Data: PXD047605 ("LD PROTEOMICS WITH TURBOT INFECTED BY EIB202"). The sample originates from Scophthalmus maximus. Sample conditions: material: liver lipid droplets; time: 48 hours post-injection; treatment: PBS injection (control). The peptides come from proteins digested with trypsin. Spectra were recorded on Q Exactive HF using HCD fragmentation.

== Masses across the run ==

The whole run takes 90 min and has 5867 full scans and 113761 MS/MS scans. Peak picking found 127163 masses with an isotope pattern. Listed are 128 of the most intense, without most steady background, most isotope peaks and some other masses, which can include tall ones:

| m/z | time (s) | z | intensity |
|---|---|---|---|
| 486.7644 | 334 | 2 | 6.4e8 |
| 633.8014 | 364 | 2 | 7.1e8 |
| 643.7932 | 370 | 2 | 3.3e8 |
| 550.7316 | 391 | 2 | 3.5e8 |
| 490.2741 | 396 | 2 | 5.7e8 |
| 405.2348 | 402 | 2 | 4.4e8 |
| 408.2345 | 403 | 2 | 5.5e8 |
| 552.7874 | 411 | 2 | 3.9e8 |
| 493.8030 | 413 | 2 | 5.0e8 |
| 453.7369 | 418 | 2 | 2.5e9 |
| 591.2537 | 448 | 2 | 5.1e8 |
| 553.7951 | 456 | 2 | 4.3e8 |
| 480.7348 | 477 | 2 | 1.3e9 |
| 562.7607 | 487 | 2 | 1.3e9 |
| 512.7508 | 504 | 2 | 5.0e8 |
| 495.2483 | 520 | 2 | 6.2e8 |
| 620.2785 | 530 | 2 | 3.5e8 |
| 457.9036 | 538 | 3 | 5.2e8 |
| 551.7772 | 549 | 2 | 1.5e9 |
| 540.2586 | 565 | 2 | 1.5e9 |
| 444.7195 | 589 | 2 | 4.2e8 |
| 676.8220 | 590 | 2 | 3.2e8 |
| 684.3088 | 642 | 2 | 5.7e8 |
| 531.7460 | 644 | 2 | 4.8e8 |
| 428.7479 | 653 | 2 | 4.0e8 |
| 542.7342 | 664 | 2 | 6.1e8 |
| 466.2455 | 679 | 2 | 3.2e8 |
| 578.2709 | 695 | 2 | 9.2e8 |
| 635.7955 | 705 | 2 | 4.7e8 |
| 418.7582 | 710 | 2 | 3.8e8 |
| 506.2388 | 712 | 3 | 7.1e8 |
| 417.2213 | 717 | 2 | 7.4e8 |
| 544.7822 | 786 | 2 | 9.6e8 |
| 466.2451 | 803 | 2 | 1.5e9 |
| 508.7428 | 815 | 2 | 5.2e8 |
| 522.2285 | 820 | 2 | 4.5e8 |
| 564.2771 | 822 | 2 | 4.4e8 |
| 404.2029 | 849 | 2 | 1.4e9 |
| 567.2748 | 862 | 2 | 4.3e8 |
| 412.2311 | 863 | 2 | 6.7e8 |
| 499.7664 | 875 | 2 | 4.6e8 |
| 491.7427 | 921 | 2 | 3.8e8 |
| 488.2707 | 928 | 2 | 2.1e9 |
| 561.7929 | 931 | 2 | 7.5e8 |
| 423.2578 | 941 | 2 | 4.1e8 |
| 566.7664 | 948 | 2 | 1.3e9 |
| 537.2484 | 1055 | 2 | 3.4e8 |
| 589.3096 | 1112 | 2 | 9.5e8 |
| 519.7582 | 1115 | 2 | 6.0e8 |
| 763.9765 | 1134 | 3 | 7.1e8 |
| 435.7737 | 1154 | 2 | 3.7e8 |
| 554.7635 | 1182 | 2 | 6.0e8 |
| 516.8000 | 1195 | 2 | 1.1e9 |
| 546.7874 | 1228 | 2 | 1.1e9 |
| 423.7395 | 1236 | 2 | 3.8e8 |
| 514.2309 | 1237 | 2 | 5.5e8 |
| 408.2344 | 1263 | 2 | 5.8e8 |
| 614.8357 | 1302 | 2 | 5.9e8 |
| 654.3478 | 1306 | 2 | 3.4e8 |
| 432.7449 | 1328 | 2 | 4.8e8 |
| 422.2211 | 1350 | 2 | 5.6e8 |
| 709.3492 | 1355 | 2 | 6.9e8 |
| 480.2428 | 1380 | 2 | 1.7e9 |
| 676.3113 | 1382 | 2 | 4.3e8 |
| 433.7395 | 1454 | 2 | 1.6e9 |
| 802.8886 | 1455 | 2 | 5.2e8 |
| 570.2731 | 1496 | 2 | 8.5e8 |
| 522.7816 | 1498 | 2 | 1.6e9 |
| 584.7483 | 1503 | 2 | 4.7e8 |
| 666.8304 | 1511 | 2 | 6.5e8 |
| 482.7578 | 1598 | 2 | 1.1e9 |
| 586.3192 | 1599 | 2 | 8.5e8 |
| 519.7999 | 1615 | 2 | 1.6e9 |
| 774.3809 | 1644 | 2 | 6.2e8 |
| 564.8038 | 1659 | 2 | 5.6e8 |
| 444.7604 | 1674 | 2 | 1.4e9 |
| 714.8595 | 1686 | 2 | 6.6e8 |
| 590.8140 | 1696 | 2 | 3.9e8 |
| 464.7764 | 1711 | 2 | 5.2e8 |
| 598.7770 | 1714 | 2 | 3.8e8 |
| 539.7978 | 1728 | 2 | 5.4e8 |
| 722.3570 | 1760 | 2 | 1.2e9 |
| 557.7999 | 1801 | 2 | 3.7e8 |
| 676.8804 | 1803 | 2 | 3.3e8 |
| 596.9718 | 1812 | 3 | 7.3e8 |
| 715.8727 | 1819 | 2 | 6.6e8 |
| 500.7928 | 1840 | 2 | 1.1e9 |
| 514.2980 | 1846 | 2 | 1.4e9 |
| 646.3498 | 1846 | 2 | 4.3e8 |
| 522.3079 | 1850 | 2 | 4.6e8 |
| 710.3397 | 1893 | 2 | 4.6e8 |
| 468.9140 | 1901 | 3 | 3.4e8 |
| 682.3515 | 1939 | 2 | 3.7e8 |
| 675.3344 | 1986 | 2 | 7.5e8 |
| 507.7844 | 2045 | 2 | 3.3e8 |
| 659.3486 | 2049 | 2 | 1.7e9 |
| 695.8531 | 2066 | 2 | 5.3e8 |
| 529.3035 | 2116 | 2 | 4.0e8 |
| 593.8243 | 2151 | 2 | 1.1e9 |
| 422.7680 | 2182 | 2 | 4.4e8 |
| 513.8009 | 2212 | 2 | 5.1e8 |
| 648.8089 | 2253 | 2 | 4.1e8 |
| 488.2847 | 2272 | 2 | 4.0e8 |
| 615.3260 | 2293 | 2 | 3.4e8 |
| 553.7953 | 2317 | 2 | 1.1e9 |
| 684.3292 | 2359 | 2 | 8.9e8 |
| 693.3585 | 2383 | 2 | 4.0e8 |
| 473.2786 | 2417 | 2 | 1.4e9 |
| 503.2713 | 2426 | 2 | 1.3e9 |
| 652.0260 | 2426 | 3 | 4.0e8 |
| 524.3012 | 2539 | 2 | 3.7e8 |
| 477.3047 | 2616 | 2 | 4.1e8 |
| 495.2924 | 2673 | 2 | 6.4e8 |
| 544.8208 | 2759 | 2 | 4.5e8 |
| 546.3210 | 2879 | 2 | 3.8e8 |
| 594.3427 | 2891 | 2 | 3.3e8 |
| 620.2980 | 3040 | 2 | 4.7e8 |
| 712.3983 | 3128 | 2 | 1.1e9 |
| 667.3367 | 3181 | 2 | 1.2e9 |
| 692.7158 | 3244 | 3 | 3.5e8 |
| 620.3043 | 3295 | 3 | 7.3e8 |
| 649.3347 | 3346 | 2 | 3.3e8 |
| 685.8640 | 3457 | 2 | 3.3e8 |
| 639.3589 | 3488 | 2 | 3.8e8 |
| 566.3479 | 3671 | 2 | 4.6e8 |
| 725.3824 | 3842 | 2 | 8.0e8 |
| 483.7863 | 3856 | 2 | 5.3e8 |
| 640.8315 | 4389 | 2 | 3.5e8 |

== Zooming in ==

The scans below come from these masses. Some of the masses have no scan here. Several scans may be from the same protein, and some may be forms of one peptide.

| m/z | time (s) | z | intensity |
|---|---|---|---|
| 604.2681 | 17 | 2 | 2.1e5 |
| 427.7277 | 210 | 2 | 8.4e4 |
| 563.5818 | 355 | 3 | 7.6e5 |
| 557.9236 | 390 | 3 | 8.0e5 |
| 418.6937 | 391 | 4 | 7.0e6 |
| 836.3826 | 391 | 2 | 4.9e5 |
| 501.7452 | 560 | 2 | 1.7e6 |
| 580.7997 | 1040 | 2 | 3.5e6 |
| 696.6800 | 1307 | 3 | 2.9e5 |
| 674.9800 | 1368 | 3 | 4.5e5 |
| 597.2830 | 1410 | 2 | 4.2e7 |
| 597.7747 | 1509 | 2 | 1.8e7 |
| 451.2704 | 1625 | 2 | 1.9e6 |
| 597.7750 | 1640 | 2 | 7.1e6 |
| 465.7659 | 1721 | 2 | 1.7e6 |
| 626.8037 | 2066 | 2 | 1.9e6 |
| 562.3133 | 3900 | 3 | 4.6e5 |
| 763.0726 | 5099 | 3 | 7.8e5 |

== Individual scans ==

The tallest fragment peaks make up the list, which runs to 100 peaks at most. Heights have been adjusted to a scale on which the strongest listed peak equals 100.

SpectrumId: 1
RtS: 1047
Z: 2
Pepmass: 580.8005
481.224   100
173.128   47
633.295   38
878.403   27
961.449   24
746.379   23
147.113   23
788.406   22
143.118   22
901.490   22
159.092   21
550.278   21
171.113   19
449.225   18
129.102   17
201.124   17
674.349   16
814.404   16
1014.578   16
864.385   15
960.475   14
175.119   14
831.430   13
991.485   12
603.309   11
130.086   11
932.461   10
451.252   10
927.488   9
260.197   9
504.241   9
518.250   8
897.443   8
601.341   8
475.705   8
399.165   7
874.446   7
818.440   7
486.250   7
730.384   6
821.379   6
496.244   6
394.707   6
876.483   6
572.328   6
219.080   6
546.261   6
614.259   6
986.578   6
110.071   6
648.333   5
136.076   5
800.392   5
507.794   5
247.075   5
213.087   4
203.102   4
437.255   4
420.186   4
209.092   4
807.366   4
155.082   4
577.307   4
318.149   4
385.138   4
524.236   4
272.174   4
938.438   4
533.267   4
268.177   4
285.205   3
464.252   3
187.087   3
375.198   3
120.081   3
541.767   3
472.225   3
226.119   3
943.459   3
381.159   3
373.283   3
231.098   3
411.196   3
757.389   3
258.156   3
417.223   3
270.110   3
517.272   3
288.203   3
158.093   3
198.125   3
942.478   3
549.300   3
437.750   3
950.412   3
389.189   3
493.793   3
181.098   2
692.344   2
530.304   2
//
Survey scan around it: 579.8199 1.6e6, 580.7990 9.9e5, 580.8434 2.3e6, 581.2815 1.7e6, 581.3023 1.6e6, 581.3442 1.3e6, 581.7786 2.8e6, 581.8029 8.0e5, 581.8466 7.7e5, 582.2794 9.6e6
Peak identities: 175.119 = y(1); 288.203 = y(2); 530.304 = y(4); 601.341 = y(5); 730.384 = y(6); 831.430 = y(7); 960.475 = y(8); 201.124 = b(2); 158.093 = y(1)-17; 814.404 = y(7)-17; 472.225 = y(8)-17^2; 173.128 = a(2)
Suggested sequence: SLETEAQNLR [firm]
Protein: Myosin, heavy chain 14, non-muscle (myh14, A0A8D3AS80)
Likely co-fragmented peptide: AVLGM[Oxidation]AVEAER [z=2] - 171.113 = b(2); 375.198 = y(3); 504.241 = y(4); 603.309 = y(5); 674.349 = y(6); 821.379 = y(7); 878.403 = y(8); 991.485 = y(9)

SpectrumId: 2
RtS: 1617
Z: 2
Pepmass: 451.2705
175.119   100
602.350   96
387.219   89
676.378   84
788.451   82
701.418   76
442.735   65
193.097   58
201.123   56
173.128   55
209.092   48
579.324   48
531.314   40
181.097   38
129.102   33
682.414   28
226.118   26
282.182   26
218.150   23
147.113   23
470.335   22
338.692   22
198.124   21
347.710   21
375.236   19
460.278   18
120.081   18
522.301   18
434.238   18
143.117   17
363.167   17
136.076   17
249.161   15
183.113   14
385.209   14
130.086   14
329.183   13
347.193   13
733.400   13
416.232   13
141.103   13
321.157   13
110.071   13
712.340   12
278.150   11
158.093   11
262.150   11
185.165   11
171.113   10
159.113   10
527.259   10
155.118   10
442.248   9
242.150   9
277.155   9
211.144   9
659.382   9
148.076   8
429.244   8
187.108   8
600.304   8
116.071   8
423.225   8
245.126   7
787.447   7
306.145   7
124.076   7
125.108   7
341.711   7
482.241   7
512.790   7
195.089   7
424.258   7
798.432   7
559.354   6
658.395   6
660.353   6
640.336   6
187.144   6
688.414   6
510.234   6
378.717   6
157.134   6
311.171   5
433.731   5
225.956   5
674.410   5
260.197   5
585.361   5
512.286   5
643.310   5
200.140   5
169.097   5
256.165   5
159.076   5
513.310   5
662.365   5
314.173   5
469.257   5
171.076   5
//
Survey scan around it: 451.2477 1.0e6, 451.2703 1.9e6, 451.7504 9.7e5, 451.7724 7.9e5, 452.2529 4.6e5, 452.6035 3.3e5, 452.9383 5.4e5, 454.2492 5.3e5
Peak identities: 147.113 = y(1); 218.150 = y(2); 347.193 = y(3); 460.278 = y(4); 531.314 = y(5); 602.350 = y(6); 701.418 = y(7); 788.451 = y(8); 201.123 = b(2); 129.102 = y(1)-18; 130.086 = y(1)-17; 200.140 = y(2)-18; 329.183 = y(3)-18; 183.113 = b(2)-18; 282.182 = b(3)-18; 424.258 = b(5)-18; 173.128 = a(2); 242.150 = int VAA; 256.165 = int AAL; 314.173 = int ALE; 385.209 = int AALE
Suggested sequence: LSVAALEAK [firm]
Protein: Myosin, heavy chain 14, non-muscle (myh14, A0A8D3AS80)

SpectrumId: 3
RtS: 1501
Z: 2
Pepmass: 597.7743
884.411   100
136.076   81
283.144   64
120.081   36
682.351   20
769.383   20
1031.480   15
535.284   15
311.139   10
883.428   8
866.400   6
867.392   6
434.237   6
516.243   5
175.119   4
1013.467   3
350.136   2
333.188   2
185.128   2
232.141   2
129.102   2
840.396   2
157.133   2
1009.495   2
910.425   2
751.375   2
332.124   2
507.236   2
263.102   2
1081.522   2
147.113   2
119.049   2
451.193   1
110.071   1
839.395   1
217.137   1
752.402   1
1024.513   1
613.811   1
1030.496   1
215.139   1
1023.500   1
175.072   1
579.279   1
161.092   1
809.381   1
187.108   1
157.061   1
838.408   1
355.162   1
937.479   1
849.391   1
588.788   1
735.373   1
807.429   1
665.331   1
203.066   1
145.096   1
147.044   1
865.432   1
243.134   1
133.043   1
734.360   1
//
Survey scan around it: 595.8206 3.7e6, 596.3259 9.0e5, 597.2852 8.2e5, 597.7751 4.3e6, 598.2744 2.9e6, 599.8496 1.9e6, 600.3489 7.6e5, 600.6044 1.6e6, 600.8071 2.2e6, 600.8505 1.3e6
Peak identities: 175.119 = y(1); 232.141 = y(2); 333.188 = y(3); 434.237 = y(4); 535.284 = y(5); 682.351 = y(6); 769.383 = y(7); 884.411 = y(8); 1031.480 = y(9); 516.243 = y(9)^2; 311.139 = b(2); 665.331 = y(6)-17; 751.375 = y(7)-18; 866.400 = y(8)-18; 867.392 = y(8)-17; 1013.467 = y(9)-18; 507.236 = y(9)-18^2; 283.144 = a(2); 175.072 = int N[Deamidated]S-28; 203.066 = int N[Deamidated]S; 263.102 = int FN[Deamidated]; 332.124 = int FN[Deamidated]S-18; 350.136 = int FN[Deamidated]S; 120.081 = imm(F); 136.076 = imm(Y)
Suggested sequence: YFN[Deamidated]SFTTTGR [firm]
Protein: ATP synthase membrane subunit k (atp5md, A0A2U9BRA4)

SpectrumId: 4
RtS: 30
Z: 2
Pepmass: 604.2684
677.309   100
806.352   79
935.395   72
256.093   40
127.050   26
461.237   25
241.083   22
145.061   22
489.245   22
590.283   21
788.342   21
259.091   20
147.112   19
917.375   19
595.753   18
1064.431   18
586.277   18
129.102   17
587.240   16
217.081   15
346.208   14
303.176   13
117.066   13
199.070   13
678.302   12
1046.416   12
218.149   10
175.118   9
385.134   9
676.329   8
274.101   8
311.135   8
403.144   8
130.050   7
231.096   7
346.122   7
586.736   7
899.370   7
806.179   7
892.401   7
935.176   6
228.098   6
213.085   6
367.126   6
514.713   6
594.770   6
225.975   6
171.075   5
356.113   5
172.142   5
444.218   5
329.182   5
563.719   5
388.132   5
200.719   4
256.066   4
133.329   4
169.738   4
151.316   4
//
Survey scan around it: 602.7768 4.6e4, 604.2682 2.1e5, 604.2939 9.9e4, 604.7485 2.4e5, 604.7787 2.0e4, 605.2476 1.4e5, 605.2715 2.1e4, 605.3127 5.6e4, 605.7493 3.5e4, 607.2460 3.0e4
Peak identities: no ion series assigned
Suggested sequence: unknown
Part of the spectrum fits: GSEEESEDQAK [z=2] - 145.061 = b(2); 147.112 = y(1); 218.149 = y(2); 274.101 = b(3); 346.208 = y(3); 403.144 = b(4); 461.237 = y(4); 677.309 = y(6); 806.352 = y(7); 935.395 = y(8); 1064.431 = y(9)

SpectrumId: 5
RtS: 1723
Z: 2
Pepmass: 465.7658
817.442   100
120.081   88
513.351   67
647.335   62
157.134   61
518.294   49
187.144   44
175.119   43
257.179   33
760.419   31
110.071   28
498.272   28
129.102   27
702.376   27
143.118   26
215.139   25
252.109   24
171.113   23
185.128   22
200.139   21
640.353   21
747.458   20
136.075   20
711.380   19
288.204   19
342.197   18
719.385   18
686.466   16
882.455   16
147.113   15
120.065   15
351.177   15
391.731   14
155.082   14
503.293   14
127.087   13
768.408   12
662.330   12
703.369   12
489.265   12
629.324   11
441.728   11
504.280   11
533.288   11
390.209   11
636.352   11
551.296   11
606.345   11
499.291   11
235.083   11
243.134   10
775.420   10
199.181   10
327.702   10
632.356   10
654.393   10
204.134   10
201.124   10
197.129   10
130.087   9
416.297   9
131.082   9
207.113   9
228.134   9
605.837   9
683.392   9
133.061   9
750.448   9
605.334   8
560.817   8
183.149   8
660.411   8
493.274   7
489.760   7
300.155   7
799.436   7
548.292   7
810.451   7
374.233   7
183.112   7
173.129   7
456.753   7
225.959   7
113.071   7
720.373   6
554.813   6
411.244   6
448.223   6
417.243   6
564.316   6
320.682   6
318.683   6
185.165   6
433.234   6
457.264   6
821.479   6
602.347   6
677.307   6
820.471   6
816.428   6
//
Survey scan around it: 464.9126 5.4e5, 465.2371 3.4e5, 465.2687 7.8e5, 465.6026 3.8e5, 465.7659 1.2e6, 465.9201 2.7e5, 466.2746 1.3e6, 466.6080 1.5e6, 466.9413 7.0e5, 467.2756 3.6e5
Peak identities: 175.119 = y(1); 288.204 = y(2); 417.243 = y(3); 518.294 = y(4); 647.335 = y(5); 760.419 = y(6); 817.442 = y(7); 171.113 = b(2); 629.324 = y(5)-18; 799.436 = y(7)-18; 143.118 = a(2); 300.155 = int GLE
Suggested sequence: LGLETELR [firm]
Protein: RUN and FYVE domain containing 1 (rufy1, A0A8D3A5R1)
Likely co-fragmented peptide: ALTILNQHLNTR [z=3] - 185.128 = b(2); 390.209 = y(3); 503.293 = y(4); 640.353 = y(5); 768.408 = y(6); 882.455 = y(7)

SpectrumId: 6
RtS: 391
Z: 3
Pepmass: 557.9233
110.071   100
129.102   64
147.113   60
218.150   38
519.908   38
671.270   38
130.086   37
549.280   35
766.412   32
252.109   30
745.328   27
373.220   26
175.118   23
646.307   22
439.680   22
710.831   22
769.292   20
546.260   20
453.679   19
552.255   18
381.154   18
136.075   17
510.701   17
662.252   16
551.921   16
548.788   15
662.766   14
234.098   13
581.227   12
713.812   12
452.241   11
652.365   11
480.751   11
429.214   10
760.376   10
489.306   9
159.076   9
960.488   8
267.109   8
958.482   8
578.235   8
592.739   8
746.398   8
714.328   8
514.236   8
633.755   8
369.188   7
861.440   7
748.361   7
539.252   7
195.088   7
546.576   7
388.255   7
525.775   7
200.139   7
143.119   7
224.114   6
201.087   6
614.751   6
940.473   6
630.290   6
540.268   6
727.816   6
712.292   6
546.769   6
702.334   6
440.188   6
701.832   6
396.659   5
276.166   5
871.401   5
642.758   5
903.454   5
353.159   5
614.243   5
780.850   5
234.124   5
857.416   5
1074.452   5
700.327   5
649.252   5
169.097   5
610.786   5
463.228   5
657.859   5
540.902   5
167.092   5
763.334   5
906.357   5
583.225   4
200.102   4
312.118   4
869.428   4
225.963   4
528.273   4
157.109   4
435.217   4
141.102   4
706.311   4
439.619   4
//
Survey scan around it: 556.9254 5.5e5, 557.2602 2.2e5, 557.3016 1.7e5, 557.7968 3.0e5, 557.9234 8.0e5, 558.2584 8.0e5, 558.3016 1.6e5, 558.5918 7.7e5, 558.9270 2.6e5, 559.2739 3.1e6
Peak identities: 147.113 = y(1); 218.150 = y(2); 388.255 = y(4); 489.306 = y(5); 652.365 = y(6); 766.412 = y(7); 903.454 = y(8); 452.241 = y(8)^2; 960.488 = y(9); 480.751 = y(9)^2; 546.260 = y(10)^2; 610.786 = y(11)^2; 646.307 = y(12)^2; 710.831 = y(13)^2; 519.908 = y(14)^3; 252.109 = b(3); 381.154 = b(4); 581.227 = b(6); 769.292 = b(8); 906.357 = b(9); 453.679 = b(9)^2; 510.701 = b(10)^2; 642.758 = b(12)^2; 671.270 = b(13)^2; 727.816 = b(14)^2; 763.334 = b(15)^2; 129.102 = y(1)-18; 130.086 = y(1)-17; 200.139 = y(2)-18; 701.832 = y(13)-18^2; 234.098 = b(3)-18; 583.225 = b(11)-18^2; 633.755 = b(12)-18^2; 662.252 = b(13)-18^2; 662.766 = b(13)-17^2; 224.114 = a(3); 353.159 = a(4); 551.921 = prec-18^3; 552.255 = prec-17^3; 159.076 = int TG; 167.092 = int GH-28; 195.088 = int GH; 201.087 = int EA; 267.109 = int HE; 110.071 = imm(H); 136.075 = imm(Y); 702.334 = y(13)-18^2 M+1
Suggested sequence: GGHEAEMGHNYTGIAK [firm]
Protein: ATP synthase membrane subunit k (atp5md, A0A2U9BRA4)

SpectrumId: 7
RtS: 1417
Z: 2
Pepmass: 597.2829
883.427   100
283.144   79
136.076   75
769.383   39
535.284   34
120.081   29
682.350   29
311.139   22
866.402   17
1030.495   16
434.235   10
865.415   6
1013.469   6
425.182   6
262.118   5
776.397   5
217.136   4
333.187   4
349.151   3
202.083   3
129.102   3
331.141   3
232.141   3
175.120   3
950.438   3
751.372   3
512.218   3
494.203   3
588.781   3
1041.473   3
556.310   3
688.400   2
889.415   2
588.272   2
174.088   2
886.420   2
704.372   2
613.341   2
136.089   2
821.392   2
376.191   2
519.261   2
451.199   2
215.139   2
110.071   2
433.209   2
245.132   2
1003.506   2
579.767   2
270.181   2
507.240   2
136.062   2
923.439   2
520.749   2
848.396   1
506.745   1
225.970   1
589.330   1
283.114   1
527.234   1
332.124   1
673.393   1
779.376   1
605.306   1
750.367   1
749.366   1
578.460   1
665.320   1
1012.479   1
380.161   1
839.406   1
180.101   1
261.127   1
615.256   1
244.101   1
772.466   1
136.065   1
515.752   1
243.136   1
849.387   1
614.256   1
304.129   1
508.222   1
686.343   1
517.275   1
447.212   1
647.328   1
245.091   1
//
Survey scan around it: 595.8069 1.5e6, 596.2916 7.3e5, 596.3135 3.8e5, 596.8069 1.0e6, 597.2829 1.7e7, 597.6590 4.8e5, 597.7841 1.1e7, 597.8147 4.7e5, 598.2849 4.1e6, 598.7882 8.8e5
Compared with scan 3, the neutral mass is about 0.98 Da lighter. Shared peaks include scan 3's b(2), y(1), y(2), y(3), y(4), y(5), y(6) and y(7). Moved by the same mass, divided by the ion's charge: that scan's y(8) to 883.427, y(9) to 1030.495, y(9)^2 to 515.752.
Peak identities: 175.120 = y(1); 232.141 = y(2); 333.187 = y(3); 434.235 = y(4); 535.284 = y(5); 682.350 = y(6); 769.383 = y(7); 883.427 = y(8); 1030.495 = y(9); 515.752 = y(9)^2; 311.139 = b(2); 425.182 = b(3); 512.218 = b(4); 517.275 = y(5)-18; 665.320 = y(6)-17; 751.372 = y(7)-18; 376.191 = y(7)-18^2; 865.415 = y(8)-18; 866.402 = y(8)-17; 433.209 = y(8)-18^2; 1012.479 = y(9)-18; 1013.469 = y(9)-17; 506.745 = y(9)-18^2; 507.240 = y(9)-17^2; 494.203 = b(4)-18; 283.144 = a(2); 588.272 = prec-18^2; 174.088 = int NS-28; 202.083 = int NS; 262.118 = int FN; 331.141 = int FNS-18; 349.151 = int FNS; 120.081 = imm(F); 136.076 = imm(Y)
Suggested sequence: YFNSFTTTGR [firm]
Protein: ATP synthase membrane subunit k (atp5md, A0A2U9BRA4)
Likely co-fragmented peptide: HPELQVAGGNVVTAAQAK [z=3] - 589.330 = y(6); 605.306 = b(5); 688.400 = y(7); 704.372 = b(6)

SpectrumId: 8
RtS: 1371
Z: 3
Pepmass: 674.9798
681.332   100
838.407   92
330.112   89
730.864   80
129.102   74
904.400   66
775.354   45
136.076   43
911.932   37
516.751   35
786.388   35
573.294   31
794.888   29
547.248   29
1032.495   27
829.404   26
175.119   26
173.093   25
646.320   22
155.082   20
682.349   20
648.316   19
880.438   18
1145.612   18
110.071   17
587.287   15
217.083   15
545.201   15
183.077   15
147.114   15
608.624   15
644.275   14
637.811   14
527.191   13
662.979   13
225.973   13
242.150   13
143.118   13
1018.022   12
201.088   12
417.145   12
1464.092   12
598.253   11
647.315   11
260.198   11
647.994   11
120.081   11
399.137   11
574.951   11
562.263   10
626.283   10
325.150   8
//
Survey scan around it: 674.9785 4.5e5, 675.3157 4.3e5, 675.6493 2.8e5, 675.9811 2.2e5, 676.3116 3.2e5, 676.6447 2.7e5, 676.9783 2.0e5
Peak identities: 175.119 = y(1); 547.248 = y(4); 646.320 = y(5); 775.354 = y(6); 904.400 = y(7); 1032.495 = y(8); 516.751 = y(8)^2; 573.294 = y(9)^2; 637.811 = y(10)^2; 681.332 = y(11)^2; 730.864 = y(12)^2; 794.888 = y(13)^2; 838.407 = y(14)^2; 911.932 = y(15)^2; 201.088 = b(2); 786.388 = y(13)-17^2; 829.404 = y(14)-18^2; 183.077 = b(2)-18; 330.112 = b(3)-18; 417.145 = b(4)-18; 545.201 = b(5)-18; 644.275 = b(6)-18; 173.093 = a(2); 217.083 = int SE
Suggested sequence: EAM[Oxidation]SQVSELKEEVENER [firm]
Protein: Myosin, heavy chain 14, non-muscle (myh14, A0A8D3AS80)

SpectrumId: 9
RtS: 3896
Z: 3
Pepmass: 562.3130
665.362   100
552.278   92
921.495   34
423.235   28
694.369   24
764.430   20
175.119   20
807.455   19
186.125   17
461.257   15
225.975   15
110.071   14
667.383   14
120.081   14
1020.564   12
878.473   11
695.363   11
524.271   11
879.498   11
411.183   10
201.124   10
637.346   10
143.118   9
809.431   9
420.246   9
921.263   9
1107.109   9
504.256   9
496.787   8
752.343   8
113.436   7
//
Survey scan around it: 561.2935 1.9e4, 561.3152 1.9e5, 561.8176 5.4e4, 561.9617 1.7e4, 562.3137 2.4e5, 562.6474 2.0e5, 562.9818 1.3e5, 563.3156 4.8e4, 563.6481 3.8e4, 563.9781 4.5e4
Peak identities: 175.119 = y(1); 423.235 = y(3); 552.278 = y(4); 665.362 = y(5); 764.430 = y(6); 878.473 = y(7); 411.183 = b(3); 524.271 = b(4); 637.346 = b(5); 694.369 = b(6); 807.455 = b(7); 921.495 = b(8); 461.257 = b(8)^2; 1020.564 = b(9); 110.071 = imm(H); 120.081 = imm(F)
Suggested sequence: LC[Carbamidomethyl]HLLGINVLEFTR [firm]
Protein: Myosin, heavy chain 14, non-muscle (myh14, A0A8D3AS80)

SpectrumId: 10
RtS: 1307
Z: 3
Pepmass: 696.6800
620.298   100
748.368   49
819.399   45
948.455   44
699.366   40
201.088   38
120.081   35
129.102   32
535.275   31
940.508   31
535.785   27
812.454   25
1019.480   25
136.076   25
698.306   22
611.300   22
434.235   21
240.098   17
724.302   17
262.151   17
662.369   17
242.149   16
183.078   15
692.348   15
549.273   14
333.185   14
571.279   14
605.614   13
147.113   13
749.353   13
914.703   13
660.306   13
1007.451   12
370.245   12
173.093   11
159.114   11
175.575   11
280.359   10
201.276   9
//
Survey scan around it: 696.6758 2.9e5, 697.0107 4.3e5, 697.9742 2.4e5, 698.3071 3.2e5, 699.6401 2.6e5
Peak identities: 262.151 = y(2); 333.185 = y(3); 434.235 = y(4); 620.298 = y(6); 748.368 = y(7); 819.399 = y(8); 948.455 = y(9); 1019.480 = y(10); 370.245 = b(3); 699.366 = b(6); 812.454 = b(7); 940.508 = b(8); 535.275 = b(9)^2; 120.081 = b(2)-18^2; 173.093 = int TA; 183.078 = int EA-18; 201.088 = int EA; 242.149 = int QI
Suggested sequence: KQIEAELQEAEAQGETASR [firm]
Protein: Myosin, heavy chain 14, non-muscle (myh14, A0A8D3AS80)

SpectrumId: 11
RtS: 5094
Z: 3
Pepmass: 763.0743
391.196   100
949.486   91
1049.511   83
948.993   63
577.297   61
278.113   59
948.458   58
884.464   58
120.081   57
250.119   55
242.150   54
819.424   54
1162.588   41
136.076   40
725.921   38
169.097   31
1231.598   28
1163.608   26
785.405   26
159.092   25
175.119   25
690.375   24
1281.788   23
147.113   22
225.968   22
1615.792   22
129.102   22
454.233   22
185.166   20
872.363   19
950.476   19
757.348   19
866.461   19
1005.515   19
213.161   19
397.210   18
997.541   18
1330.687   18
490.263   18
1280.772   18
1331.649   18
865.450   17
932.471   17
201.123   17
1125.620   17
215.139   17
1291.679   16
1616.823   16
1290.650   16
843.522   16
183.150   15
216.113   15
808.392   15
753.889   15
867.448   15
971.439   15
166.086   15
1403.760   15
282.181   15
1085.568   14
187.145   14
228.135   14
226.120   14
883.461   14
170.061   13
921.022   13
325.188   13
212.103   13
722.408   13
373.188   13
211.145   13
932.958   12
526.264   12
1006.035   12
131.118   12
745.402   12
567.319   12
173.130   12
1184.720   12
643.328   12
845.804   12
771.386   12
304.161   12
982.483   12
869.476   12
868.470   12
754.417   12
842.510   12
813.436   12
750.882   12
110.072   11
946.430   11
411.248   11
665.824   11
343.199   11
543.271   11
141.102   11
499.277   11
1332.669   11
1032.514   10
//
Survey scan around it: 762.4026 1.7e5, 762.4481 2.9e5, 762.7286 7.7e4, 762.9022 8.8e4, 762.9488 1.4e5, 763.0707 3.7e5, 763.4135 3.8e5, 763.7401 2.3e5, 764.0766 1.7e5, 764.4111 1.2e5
Peak identities: 175.119 = y(1); 304.161 = y(2); 391.196 = y(3); 490.263 = y(4); 577.297 = y(5); 690.375 = y(6); 819.424 = y(7); 948.458 = y(8); 1049.511 = y(9); 1162.588 = y(10); 1290.650 = y(11); 1403.760 = y(12); 242.150 = b(2); 343.199 = b(3); 785.405 = b(7); 884.464 = b(8); 997.541 = b(9); 1125.620 = b(10); 373.188 = y(3)-18; 325.188 = b(3)-18; 567.319 = b(5)-18; 866.461 = b(8)-18; 867.448 = b(8)-17
Suggested sequence: IQTLEAEVLQLTEELSVSER [firm]
Protein: Myosin, heavy chain 14, non-muscle (myh14, A0A8D3AS80)

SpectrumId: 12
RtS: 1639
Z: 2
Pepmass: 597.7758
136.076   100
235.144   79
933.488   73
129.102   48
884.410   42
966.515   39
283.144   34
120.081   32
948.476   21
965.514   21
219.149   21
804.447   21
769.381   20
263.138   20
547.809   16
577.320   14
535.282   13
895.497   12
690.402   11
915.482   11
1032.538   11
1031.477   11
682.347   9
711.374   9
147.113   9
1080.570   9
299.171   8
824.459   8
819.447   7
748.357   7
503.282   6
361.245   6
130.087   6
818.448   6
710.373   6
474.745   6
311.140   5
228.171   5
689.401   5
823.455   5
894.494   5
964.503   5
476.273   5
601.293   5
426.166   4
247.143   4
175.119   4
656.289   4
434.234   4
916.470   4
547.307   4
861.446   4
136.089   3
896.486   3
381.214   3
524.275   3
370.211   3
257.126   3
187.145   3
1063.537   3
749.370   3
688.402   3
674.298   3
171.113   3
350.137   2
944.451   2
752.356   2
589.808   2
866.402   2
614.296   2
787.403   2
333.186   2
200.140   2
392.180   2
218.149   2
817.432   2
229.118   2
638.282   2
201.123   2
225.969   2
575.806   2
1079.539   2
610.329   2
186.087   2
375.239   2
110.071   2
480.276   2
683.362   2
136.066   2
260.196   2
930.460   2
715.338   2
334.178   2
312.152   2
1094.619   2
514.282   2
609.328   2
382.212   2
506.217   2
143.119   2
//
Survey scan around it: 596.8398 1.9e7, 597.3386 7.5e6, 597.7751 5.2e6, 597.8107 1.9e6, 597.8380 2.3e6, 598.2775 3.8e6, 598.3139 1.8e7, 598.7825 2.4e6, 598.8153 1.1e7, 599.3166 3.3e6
Same precursor as scan 3, but 2 min later. The peaks in common include scan 3's y(1), y(3), y(4), y(5), y(6), y(7), y(8) and y(9).
Peak identities: 175.119 = y(1); 333.186 = y(3); 434.234 = y(4); 535.282 = y(5); 682.347 = y(6); 769.381 = y(7); 884.410 = y(8); 1031.477 = y(9); 311.140 = b(2); 426.166 = b(3); 752.356 = y(7)-17; 866.402 = y(8)-18; 283.144 = a(2); 120.081 = imm(F); 136.076 = imm(Y)
Suggested sequence: YFN[Deamidated]SFTTTGR [firm]
Protein: ATP synthase membrane subunit k (atp5md, A0A2U9BRA4)

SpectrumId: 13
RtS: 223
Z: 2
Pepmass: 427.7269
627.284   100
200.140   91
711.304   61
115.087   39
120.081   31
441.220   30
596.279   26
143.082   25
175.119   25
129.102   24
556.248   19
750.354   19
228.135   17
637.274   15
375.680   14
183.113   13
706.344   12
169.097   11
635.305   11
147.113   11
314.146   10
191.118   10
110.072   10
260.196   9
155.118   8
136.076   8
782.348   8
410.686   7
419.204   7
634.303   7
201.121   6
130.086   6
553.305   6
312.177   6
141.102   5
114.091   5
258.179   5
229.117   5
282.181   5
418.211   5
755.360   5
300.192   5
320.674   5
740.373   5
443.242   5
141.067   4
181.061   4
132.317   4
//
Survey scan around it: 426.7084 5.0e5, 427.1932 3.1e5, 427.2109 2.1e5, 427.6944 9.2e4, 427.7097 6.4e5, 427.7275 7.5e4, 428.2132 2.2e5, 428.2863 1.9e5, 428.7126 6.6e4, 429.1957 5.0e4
Peak identities: 147.113 = y(1); 441.220 = y(3); 556.248 = y(4); 627.284 = y(5); 314.146 = y(5)^2; 129.102 = y(1)-18; 130.086 = y(1)-17; 282.181 = b(3)-17; 136.076 = imm(Y)
Suggested sequence: KVADYMK [tentative]
Protein: RUN and FYVE domain containing 1 (rufy1, A0A8D3A5R1), if the peptide is right

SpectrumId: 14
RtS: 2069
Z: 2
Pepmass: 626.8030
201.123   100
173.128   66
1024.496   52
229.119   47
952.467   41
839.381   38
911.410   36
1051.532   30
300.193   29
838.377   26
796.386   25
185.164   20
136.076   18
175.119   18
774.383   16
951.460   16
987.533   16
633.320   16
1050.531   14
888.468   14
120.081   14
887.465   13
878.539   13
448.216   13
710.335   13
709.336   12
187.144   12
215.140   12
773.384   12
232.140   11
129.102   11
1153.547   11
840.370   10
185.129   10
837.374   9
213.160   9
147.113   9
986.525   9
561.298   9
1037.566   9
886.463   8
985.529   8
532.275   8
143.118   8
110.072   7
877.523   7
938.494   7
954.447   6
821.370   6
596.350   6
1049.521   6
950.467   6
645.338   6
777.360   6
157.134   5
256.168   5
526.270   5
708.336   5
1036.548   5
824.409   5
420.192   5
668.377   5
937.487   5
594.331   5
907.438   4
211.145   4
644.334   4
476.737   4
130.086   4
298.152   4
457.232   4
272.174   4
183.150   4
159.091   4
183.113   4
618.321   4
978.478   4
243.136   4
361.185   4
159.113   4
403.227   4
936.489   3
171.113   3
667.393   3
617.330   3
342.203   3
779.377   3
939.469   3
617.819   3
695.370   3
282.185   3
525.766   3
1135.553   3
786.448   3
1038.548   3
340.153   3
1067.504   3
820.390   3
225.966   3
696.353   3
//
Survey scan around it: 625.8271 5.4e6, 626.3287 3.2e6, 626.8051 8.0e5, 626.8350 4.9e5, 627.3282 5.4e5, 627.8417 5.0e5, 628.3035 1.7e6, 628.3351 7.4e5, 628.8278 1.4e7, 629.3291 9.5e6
Peak identities: 175.119 = y(1); 403.227 = y(3); 532.275 = y(4); 633.320 = y(5); 796.386 = y(6); 911.410 = y(7); 1024.496 = y(8); 1153.547 = y(9); 229.119 = b(2); 342.203 = b(3); 457.232 = b(4); 201.123 = a(2); 136.076 = imm(Y)
Suggested sequence: VELDYTELDR [good]
Protein: Myosin, heavy chain 14, non-muscle (myh14, A0A8D3AS80)

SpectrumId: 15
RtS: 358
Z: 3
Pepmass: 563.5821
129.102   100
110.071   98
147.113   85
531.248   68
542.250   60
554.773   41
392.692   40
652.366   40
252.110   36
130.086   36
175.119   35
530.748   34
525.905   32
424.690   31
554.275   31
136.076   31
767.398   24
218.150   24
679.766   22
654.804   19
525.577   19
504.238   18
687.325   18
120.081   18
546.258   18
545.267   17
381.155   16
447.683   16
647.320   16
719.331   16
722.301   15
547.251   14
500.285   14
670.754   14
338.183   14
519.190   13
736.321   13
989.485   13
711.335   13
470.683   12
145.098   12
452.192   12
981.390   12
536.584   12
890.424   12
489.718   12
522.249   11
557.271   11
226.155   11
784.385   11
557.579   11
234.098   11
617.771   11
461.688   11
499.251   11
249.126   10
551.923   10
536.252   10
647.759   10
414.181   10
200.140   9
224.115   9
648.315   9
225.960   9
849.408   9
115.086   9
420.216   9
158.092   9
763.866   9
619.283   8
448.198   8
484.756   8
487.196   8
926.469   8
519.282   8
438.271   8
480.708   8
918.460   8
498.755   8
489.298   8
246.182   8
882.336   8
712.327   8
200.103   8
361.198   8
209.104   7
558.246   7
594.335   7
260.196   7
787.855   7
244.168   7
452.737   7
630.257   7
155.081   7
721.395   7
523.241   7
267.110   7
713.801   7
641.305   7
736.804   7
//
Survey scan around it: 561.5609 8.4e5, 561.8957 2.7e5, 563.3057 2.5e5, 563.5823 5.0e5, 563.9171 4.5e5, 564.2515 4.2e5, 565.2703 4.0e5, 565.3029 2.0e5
Relative to scan 6, the neutral mass is about 16.98 Da heavier. The peaks in common include scan 6's b(3), b(4), y(1), y(2), y(5) and y(6). Shifted by that mass, divided by the ion's charge: that scan's b(10)^2 to 519.190, b(13)^2 to 679.766, y(11)^2 to 619.283, y(12)^2 to 654.804, y(13)^2 to 719.331.
Peak identities: 147.113 = y(1); 218.150 = y(2); 489.298 = y(5); 652.366 = y(6); 767.398 = y(7); 452.737 = y(8)^2; 554.773 = y(10)^2; 619.283 = y(11)^2; 654.804 = y(12)^2; 719.331 = y(13)^2; 787.855 = y(14)^2; 252.110 = b(3); 381.155 = b(4); 452.192 = b(5); 461.688 = b(9)^2; 519.190 = b(10)^2; 679.766 = b(13)^2; 129.102 = y(1)-18; 130.086 = y(1)-17; 200.140 = y(2)-18; 546.258 = y(10)-17^2; 687.325 = y(13)-64^2; 234.098 = b(3)-18; 670.754 = b(13)-18^2; 224.115 = a(3); 542.250 = prec-64^3; 557.579 = prec-18^3; 110.071 = imm(H); 136.076 = imm(Y)
Suggested sequence: GGHEAEM[Oxidation]GHN[Deamidated]YTGIAK [firm]
Protein: ATP synthase membrane subunit k (atp5md, A0A2U9BRA4)

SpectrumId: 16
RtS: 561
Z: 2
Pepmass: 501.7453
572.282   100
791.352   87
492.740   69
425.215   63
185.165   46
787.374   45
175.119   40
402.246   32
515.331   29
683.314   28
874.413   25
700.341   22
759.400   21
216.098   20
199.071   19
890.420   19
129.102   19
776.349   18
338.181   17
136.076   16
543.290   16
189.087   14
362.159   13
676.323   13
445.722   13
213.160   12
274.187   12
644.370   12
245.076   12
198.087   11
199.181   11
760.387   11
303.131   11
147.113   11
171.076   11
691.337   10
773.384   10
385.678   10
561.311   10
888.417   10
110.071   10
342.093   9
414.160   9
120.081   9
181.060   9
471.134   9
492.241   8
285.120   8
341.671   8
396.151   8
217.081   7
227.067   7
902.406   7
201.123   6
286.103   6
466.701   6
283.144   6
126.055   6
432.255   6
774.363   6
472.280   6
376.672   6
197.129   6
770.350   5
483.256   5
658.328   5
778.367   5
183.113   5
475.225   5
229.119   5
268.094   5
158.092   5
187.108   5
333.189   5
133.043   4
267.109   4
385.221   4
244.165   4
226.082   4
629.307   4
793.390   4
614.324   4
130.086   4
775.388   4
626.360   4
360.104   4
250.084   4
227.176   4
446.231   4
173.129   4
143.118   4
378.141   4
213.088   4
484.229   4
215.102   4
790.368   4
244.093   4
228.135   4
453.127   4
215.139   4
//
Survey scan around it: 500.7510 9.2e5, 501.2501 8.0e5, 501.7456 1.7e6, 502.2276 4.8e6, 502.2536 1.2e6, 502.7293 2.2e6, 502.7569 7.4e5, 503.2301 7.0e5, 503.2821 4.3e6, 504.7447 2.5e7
Peak identities: 175.119 = y(1); 274.187 = y(2); 402.246 = y(3); 515.331 = y(4); 644.370 = y(5); 759.400 = y(6); 244.093 = b(2); 158.092 = y(1)-17; 385.221 = y(3)-17; 626.360 = y(5)-18; 226.082 = b(2)-18; 227.067 = b(2)-17; 342.093 = b(3)-17; 471.134 = b(4)-17; 216.098 = a(2); 492.740 = prec-18^2; 360.104 = int DDE
Suggested sequence: QDDEIQVR [firm]
Protein: Myosin, heavy chain 14, non-muscle (myh14, A0A8D3AS80)
Likely co-fragmented peptide: ESSQFSYR [z=2] - 217.081 = b(2); 338.181 = y(2); 425.215 = y(3); 572.282 = y(4); 700.341 = y(5); 787.374 = y(6)

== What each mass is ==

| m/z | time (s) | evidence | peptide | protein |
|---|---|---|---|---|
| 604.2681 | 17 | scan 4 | unknown | - |
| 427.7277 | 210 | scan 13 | KVADYMK (uncertain) | rufy1, if the peptide is right |
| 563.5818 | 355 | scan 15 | GGHEAEM[Oxidation]GHN[Deamidated]YTGIAK | atp5md |
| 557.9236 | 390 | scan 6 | GGHEAEMGHNYTGIAK | atp5md |
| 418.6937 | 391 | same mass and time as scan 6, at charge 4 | GGHEAEMGHNYTGIAK | atp5md |
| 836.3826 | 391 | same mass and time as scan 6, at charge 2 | GGHEAEMGHNYTGIAK | atp5md |
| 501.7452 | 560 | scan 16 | QDDEIQVR | myh14 |
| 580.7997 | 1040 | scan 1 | SLETEAQNLR | myh14 |
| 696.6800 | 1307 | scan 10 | KQIEAELQEAEAQGETASR | myh14 |
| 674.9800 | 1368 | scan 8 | EAM[Oxidation]SQVSELKEEVENER | myh14 |
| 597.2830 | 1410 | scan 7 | YFNSFTTTGR | atp5md |
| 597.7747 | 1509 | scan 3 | YFN[Deamidated]SFTTTGR | atp5md |
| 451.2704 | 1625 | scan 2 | LSVAALEAK | myh14 |
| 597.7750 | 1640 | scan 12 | YFN[Deamidated]SFTTTGR | atp5md |
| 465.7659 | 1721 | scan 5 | LGLETELR | rufy1 |
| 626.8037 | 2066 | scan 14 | VELDYTELDR | myh14 |
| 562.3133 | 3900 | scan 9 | LC[Carbamidomethyl]HLLGINVLEFTR | myh14 |
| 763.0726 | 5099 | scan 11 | IQTLEAEVLQLTEELSVSER | myh14 |

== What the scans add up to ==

- Scans 1, 2, 8, 9, 10, 11, 14 and 16: 8 peptides of Myosin, heavy chain 14, non-muscle (myh14, A0A8D3AS80). These scans cover residues 415-428, 911-918, 932-941, 1176-1192, 1597-1606, 1681-1699, 1743-1762 and 1875-1883 of its 2060 residues.
- Scans 3, 6, 7, 12 and 15: 2 peptides of ATP synthase membrane subunit k (atp5md, A0A2U9BRA4). These scans cover residues 2-27 of its 58 residues.